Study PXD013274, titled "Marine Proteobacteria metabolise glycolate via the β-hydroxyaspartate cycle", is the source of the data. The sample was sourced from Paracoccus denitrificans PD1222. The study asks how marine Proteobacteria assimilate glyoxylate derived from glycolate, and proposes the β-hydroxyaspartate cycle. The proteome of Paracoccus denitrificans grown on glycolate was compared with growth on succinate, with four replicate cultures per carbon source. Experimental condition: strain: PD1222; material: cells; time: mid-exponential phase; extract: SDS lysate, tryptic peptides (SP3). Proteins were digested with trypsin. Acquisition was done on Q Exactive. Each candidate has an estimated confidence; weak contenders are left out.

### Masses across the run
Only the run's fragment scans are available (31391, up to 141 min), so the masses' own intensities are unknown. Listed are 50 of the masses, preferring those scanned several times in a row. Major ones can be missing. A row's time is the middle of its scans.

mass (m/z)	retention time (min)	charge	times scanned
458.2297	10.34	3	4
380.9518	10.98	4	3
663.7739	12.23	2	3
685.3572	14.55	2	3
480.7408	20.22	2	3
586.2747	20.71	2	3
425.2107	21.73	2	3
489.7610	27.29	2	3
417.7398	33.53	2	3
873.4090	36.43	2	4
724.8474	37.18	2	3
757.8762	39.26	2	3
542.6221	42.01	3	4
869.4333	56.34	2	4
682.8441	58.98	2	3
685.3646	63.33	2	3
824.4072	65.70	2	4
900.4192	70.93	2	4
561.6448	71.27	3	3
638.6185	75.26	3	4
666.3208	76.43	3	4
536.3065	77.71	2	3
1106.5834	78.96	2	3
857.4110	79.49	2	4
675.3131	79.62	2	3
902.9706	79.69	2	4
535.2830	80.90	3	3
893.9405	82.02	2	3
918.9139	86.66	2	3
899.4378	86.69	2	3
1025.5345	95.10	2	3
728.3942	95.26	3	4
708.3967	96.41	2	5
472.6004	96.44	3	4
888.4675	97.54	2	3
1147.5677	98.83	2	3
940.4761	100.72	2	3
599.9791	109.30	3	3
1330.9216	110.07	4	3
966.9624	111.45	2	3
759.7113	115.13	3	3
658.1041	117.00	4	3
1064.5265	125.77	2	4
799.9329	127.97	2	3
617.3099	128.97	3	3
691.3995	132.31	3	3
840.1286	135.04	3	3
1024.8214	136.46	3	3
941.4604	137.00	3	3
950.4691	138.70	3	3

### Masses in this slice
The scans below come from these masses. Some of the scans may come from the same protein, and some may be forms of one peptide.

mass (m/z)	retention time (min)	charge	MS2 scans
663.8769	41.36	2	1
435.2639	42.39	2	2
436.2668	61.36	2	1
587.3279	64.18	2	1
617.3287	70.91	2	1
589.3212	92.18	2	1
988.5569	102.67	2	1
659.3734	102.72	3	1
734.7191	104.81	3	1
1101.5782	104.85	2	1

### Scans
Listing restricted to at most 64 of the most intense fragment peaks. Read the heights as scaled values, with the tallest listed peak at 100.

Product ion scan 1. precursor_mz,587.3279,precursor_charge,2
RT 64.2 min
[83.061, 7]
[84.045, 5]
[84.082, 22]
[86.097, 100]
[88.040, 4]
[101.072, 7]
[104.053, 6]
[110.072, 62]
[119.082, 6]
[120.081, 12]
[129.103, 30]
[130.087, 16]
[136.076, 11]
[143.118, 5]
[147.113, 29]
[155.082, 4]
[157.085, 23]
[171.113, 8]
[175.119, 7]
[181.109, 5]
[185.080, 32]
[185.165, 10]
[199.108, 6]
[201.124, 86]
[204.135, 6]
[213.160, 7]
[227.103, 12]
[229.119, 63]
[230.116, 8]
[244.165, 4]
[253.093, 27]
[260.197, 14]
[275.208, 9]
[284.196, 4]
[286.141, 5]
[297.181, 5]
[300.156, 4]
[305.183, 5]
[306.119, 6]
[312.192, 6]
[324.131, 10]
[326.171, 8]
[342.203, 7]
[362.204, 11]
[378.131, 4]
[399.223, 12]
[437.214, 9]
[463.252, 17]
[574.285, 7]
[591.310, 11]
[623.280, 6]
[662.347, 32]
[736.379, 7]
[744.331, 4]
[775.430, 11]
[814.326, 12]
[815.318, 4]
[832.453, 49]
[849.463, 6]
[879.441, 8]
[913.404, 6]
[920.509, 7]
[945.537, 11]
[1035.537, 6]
What it could be: {"DLLGLAQTGTGK": "65%", "DILGLAQTGTGK": "35%"}
These differ only by I and L, which have the same mass.
From: DEAD/DEAH box helicase domain protein (Pden_1743, A1B2U6)
Interpreted peaks (top candidate):
immonium L/I 86.097
a2 201.124
b2 229.119
y9 832.453
y7 662.347
y1-H2O 129.103
y1 147.113
immonium K-NH3 84.082
y5 463.252
y1-NH3 130.087
b4 399.223
y10 945.537
y8 775.430
y6 591.310
y4 362.204
internal LG 171.113
immonium Q 101.072
y6-NH3 574.285
b3 342.203
y2 204.135
y3 305.183
immonium Q-NH3 84.045
internal LG-CO 143.118
internal LLG 284.196
a1 88.040

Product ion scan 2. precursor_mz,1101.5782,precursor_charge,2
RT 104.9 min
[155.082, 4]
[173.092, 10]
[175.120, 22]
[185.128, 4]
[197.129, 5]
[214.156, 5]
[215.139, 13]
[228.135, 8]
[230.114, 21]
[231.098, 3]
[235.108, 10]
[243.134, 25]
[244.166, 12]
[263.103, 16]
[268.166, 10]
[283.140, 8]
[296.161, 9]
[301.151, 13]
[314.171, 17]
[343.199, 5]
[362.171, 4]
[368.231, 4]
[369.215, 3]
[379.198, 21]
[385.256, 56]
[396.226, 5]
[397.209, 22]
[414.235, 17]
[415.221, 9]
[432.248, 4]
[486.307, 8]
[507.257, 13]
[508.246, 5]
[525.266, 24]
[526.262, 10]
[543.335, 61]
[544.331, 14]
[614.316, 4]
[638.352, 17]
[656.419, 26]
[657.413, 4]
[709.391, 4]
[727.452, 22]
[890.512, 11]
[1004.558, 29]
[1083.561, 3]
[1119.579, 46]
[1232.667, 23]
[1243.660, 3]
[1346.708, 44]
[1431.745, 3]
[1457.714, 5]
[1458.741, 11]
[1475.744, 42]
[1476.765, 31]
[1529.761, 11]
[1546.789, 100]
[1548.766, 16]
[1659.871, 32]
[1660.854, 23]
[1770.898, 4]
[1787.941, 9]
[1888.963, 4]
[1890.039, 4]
What it could be: {"ELATQIAENIDNYAIGTPIR": "99%"}
From: DEAD/DEAH box helicase domain protein (Pden_1743, A1B2U6)
Interpreted peaks:
y14 1546.789
y5 543.335
y3 385.256
y10 1119.579
y12 1346.708
y13 1475.744
y15 1659.871
y9 1004.558
y6 656.419
b2 243.134
b5-H2O 525.266
y11 1232.667
y7 727.452
b4-H2O 397.209
y1 175.120
internal TQ 230.114
b3 314.171
b6-H2O 638.352
internal LATQ 414.235
internal ATQ 301.151
a2 215.139
y13-NH3 1458.741
y14-NH3 1529.761
y8 890.512
internal AT 173.092
internal YA 235.108
b3-H2O 296.161
b4 415.221
y16 1787.941
internal ATQ-H2O 283.140
y4 486.307
internal NI 228.135
b13-H2O 1457.714
internal TQI 343.199
y3-NH3 368.231
internal AT-H2O 155.082
y17 1888.963
b7-H2O 709.391
y16-NH3 1770.898
internal LA 185.128
b10 1083.561
internal IGTP 369.215

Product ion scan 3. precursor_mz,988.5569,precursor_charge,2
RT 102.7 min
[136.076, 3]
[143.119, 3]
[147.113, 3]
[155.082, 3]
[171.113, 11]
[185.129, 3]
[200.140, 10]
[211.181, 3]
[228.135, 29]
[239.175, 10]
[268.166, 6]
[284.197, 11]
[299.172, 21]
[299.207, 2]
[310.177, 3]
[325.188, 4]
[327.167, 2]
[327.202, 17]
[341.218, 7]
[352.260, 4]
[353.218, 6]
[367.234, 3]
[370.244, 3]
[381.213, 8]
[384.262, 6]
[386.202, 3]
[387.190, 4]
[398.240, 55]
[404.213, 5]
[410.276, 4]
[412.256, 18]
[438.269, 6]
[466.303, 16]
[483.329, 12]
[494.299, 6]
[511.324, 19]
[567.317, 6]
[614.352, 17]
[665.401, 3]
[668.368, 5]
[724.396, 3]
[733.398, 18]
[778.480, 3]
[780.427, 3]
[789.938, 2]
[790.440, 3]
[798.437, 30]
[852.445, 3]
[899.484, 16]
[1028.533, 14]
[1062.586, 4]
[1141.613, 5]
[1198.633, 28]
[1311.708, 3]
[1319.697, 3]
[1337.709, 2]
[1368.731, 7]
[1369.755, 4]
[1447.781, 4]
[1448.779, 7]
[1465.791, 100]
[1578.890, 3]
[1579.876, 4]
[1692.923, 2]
What it could be: {"VAINLPGLGIETPSPIQEK": "99%"}
From: DEAD/DEAH box helicase domain protein (Pden_1743, A1B2U6)
Interpreted peaks:
y14 1465.791
b4 398.240
y7 798.437
internal IN 228.135
y11 1198.633
internal AIN 299.172
b5 511.324
y14²⁺ 733.398
internal AINL 412.256
y5 614.352
y8 899.484
y9 1028.533
a5 483.329
b2 171.113
b3 284.197
internal IN-CO 200.140
b4-NH3 381.213
y13 1368.731
y14-H2O isotope 1448.779
internal INL 341.218
internal INLP 438.269
internal LPG 268.166
b5-NH3 494.299
internal PGLGIE 567.317
y10 1141.613
y3 404.213
internal NLP 325.188
y14-H2O 1447.781
y3-NH3 387.190
y12 1311.708
b7 665.401
a2 143.119
a4 370.244
internal AI 185.129
b8 778.480
y7-H2O 780.427
y3-H2O 386.202
y1 147.113
internal PG 155.082
y14-H2O²⁺ 724.396
y16 1692.923
y15²⁺ 789.938

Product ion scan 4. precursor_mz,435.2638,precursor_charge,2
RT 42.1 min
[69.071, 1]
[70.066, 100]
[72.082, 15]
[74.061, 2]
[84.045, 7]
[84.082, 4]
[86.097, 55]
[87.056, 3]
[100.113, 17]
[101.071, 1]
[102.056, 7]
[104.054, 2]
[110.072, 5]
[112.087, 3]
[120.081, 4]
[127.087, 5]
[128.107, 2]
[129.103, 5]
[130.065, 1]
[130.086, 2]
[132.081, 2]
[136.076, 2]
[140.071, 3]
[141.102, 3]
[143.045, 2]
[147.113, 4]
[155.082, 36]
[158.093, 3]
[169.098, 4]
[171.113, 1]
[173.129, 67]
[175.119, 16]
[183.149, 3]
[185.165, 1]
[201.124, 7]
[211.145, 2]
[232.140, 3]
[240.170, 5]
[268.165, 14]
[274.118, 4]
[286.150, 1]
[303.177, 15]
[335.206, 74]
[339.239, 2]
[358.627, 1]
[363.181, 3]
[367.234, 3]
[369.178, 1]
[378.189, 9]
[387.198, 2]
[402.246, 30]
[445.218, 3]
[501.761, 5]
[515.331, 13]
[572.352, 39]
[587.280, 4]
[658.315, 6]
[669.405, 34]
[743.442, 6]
What it could be: {"SIPGIVAGR": "99%"}
From: DEAD/DEAH box helicase domain protein (Pden_1743, A1B2U6)
Interpreted peaks:
immonium P 70.066
y7²⁺ 335.206
a2 173.129
immonium L/I 86.097
y6 572.352
internal PG 155.082
y7 669.405
y4 402.246
y1 175.119
immonium V 72.082
y3 303.177
internal IPG 268.165
y5 515.331
b2 201.124
internal PG-CO 127.087
y1-NH3 158.093
immonium R-NH3 112.087
internal IP-CO 183.149
internal PGIV 367.234
y2 232.140
internal IP 211.145
y3-NH3 286.150
internal GI 171.113

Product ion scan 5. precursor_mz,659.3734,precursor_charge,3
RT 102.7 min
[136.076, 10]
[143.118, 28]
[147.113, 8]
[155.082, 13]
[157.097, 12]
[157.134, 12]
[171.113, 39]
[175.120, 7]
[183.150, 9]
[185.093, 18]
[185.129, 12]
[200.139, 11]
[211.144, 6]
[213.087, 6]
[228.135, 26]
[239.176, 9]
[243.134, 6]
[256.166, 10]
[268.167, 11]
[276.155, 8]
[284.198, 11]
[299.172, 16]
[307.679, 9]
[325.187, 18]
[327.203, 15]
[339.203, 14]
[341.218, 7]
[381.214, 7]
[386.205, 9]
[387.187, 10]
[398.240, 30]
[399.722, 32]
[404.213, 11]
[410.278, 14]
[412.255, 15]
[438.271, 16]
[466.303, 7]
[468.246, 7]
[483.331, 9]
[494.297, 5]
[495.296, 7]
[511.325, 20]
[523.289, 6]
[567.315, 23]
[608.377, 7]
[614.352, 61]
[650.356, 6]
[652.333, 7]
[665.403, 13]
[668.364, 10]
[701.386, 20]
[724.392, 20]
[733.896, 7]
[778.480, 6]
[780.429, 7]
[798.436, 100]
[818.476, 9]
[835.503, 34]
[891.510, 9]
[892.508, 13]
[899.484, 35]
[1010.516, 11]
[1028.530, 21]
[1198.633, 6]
Same neutral mass as scan 3, in a different charge state and at about the same time. Recurring here: that scan's b8, y1, y3, y5, y7, y8, y9 and y11.
What it could be: {"VAINLPGLGIETPSPIQEK": "99%"}
From: DEAD/DEAH box helicase domain protein (Pden_1743, A1B2U6)
Interpreted peaks:
y7 798.436
y5 614.352
b2 171.113
y8 899.484
b9 835.503
y7²⁺ 399.722
b4 398.240
a2 143.118
internal IN 228.135
internal PGLGIE 567.315
y9 1028.530
y6 701.386
b5 511.325
y14-H2O²⁺ 724.392
internal NLP 325.187
internal PS 185.093
internal INLP 438.271
internal AIN 299.172
internal AINL 412.255
internal PIQ 339.203
b7 665.403
internal PG 155.082
internal AI-CO 157.134
internal AI 185.129
internal PS-CO 157.097
internal LPG 268.167
b3 284.198
y3 404.213
y9-H2O 1010.516
internal IN-CO 200.139
y3-NH3 387.187
internal LP-CO 183.150
b9-NH3 818.476
y5²⁺ 307.679
y3-H2O 386.205
a5 483.331
y1 147.113
y2 276.155
b6 608.377
internal PSPIQE 652.333
internal INL 341.218
y7-H2O 780.429
internal PIQE 468.246
b4-NH3 381.214
y11 1198.633
internal IE 243.134
b8 778.480
internal LP 211.144
internal PSPIQ 523.289
b5-NH3 494.297

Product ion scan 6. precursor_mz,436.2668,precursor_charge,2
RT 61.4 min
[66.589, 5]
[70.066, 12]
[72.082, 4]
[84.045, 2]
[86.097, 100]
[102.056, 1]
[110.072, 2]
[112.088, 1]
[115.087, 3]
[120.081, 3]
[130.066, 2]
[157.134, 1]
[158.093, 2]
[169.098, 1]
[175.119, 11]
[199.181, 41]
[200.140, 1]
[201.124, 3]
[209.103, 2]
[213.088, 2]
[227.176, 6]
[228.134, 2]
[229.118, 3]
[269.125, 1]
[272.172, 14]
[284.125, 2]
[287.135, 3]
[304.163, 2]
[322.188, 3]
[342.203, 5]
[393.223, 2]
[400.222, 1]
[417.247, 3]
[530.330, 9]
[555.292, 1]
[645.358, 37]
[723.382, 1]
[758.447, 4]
What it could be: {"LIDLIER": "99%"}
From: DEAD/DEAH box helicase domain protein (Pden_1743, A1B2U6)
Interpreted peaks:
immonium L/I 86.097
a2 199.181
y5 645.358
y1 175.119
y4 530.330
b2 227.176
b3 342.203
y6 758.447
internal ID-CO 201.124
y3 417.247
internal ID 229.118
y2-NH3 287.135
immonium E-H2O 84.045
y2 304.163
y1-NH3 158.093
immonium R-NH3 112.088
y3-NH3 400.222
immonium E 102.056

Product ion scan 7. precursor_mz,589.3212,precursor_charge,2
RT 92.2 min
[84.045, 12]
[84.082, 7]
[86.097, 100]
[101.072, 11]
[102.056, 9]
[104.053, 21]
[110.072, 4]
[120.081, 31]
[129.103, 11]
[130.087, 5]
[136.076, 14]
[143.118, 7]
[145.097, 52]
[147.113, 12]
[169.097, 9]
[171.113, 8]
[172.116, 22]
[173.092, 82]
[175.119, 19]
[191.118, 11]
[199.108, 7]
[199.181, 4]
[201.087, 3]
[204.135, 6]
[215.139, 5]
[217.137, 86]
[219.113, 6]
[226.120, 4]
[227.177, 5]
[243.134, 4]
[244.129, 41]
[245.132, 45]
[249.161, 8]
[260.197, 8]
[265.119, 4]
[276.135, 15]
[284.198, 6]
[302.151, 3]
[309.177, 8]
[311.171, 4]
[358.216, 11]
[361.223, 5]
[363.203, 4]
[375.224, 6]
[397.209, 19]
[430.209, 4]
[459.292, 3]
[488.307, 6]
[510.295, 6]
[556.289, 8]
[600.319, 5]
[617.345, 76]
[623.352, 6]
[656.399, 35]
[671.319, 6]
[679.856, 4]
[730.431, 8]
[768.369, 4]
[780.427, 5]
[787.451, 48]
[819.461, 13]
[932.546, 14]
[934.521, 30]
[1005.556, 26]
What it could be: {"TAAFGLPMLTR": "99%"}
From: DEAD/DEAH box helicase domain protein (Pden_1743, A1B2U6)
Interpreted peaks:
immonium L/I 86.097
internal ML-CO 217.137
b2 173.092
y5 617.345
a2 145.097
y7 787.451
internal ML 245.132
b3 244.129
immonium F 120.081
y8 934.521
y9 1005.556
immonium M 104.053
y1 175.119
internal AFG 276.135
internal AF-CO 191.118
y6 730.431
internal GL 171.113
y5²⁺ 309.177
internal GL-CO 143.118
internal AF 219.113
internal LT 215.139
y5-NH3 600.319
b3-H2O 226.120
b5-H2O 430.209

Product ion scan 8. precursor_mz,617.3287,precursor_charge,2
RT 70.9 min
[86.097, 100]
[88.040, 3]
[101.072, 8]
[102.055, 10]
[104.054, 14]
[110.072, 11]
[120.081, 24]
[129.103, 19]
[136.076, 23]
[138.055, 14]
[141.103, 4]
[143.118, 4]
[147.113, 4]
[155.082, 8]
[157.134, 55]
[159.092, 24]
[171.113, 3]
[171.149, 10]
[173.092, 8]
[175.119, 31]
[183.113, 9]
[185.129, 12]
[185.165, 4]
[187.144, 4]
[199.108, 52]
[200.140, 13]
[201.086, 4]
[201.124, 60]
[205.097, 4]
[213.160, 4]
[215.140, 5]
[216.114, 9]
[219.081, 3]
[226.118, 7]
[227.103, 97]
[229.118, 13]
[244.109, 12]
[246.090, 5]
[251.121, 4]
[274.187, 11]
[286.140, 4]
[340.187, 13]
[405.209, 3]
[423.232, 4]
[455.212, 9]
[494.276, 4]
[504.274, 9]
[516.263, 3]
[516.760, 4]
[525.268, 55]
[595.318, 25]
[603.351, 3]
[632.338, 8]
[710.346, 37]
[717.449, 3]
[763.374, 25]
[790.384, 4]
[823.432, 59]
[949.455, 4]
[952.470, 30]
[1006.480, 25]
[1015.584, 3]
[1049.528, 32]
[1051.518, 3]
What it could be: {"AIPEIDTAFTR": "99%"}
From: DEAD/DEAH box helicase domain protein (Pden_1743, A1B2U6)
Interpreted peaks:
immonium L/I 86.097
internal PE 227.103
internal ID-CO 201.124
y7 823.432
y9²⁺ 525.268
a2 157.134
internal PE-CO 199.108
y6 710.346
y9 1049.528
y1 175.119
y8 952.470
y5 595.318
immonium F 120.081
internal ID 229.118
internal IPE 340.187
b2 185.129
immonium E 102.055
internal PEID 455.212
internal TA 173.092
internal TA-H2O 155.082
y9-H2O²⁺ isotope 516.760
y4 494.276
y3 423.232
y9-H2O²⁺ 516.263
immonium D 88.040

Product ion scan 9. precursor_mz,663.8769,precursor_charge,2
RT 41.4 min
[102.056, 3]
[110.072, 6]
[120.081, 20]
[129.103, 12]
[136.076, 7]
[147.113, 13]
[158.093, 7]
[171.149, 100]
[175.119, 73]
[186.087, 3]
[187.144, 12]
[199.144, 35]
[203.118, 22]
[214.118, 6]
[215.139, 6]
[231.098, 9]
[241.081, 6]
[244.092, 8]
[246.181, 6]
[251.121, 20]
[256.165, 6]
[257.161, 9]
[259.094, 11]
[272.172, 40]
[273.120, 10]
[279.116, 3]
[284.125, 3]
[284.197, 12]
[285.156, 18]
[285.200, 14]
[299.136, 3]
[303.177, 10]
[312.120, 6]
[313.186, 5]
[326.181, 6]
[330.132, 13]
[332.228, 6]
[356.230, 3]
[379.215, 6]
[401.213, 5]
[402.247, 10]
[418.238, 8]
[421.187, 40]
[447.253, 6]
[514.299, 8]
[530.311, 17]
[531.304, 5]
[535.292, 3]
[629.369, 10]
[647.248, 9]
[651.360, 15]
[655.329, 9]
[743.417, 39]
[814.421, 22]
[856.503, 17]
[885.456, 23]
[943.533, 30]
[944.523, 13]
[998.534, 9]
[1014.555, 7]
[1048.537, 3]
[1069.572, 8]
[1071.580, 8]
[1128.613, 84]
What it could be: {"VVGGASINVQVQR": "99%"}
From: DEAD/DEAH box helicase domain protein (Pden_1743, A1B2U6)
Interpreted peaks:
a2 171.149
y11 1128.613
y1 175.119
y6 743.417
b2 199.144
y8 943.533
internal VGGA 285.156
y4 530.311
y7 856.503
y3 402.247
internal GGAS 273.120
y5 629.369
y2 303.177
y10 1071.580
y9 1014.555
y1-NH3 158.093
b3 256.165
internal NV 214.118
b4 313.186
internal GGA 186.087

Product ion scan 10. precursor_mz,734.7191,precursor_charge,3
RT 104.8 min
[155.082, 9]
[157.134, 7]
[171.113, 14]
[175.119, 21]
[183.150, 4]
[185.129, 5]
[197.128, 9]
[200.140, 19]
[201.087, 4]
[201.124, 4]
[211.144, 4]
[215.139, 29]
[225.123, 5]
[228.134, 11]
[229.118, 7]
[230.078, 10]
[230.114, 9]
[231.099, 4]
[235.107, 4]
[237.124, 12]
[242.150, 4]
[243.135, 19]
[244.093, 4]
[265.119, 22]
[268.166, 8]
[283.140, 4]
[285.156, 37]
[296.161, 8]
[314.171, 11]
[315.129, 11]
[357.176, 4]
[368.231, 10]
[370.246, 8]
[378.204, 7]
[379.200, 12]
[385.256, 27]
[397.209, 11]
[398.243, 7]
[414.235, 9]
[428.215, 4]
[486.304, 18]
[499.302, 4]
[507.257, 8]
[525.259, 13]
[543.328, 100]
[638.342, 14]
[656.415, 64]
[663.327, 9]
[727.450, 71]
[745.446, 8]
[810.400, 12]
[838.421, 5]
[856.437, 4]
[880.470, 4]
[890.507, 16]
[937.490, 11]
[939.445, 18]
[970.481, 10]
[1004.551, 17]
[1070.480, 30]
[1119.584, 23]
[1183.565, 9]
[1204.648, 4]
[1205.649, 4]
The same neutral mass as scan 2, in a different charge state and at about the same time. Shared peaks include scan 2's y3, y4, y5, y6, y7, y8, y9 and y10.
What it could be: {"ELATQIAENIDNYAIGTPIR": "99%"}
From: DEAD/DEAH box helicase domain protein (Pden_1743, A1B2U6)
Interpreted peaks:
y5 543.328
y7 727.450
y6 656.415
a2 215.139
y3 385.256
y10 1119.584
y1 175.119
b2 243.135
internal NI-CO 200.140
y4 486.304
y9 1004.551
y8 890.507
b6-H2O 638.342
internal IG 171.113
b5-H2O 525.259
b4-H2O 397.209
internal NI 228.134
internal AEN 315.129
b3 314.171
y3-NH3 368.231
internal DN 230.078
b9 970.481
internal TQ 230.114
internal LATQ 414.235
b3-H2O 296.161
internal LA-CO 157.134
internal ID 229.118
internal LA 185.129
b2-H2O 225.123
b8-H2O 838.421
internal QI 242.150
internal ID-CO 201.124
internal EN 244.093
internal YA 235.107
b8 856.437
internal AE 201.087
internal ENI 357.176
internal IAEN 428.215
internal PI-CO 183.150
internal PI 211.144

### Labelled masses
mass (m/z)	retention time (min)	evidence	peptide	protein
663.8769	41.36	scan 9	VVGGASINVQVQR	DEAD/DEAH box helicase domain protein (A1B2U6)
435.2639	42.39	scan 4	SIPGIVAGR	DEAD/DEAH box helicase domain protein (A1B2U6)
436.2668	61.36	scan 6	LIDLIER	DEAD/DEAH box helicase domain protein (A1B2U6)
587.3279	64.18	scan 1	DLLGLAQTGTGK (I or L uncertain)	DEAD/DEAH box helicase domain protein (A1B2U6)
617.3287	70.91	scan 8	AIPEIDTAFTR	DEAD/DEAH box helicase domain protein (A1B2U6)
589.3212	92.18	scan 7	TAAFGLPMLTR	DEAD/DEAH box helicase domain protein (A1B2U6)
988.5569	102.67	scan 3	VAINLPGLGIETPSPIQEK	DEAD/DEAH box helicase domain protein (A1B2U6)
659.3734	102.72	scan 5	VAINLPGLGIETPSPIQEK	DEAD/DEAH box helicase domain protein (A1B2U6)
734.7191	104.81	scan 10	ELATQIAENIDNYAIGTPIR	DEAD/DEAH box helicase domain protein (A1B2U6)
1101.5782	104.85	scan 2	ELATQIAENIDNYAIGTPIR	DEAD/DEAH box helicase domain protein (A1B2U6)

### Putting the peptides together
- Scans 1, 2, 3, 4, 5, 6, 7, 8, 9 and 10: 8 peptides of DEAD/DEAH box helicase domain protein (Pden_1743, A1B2U6). These scans cover residues 61-71, 78-128, 151-170, 174-186 and 201-207 of its 479 residues.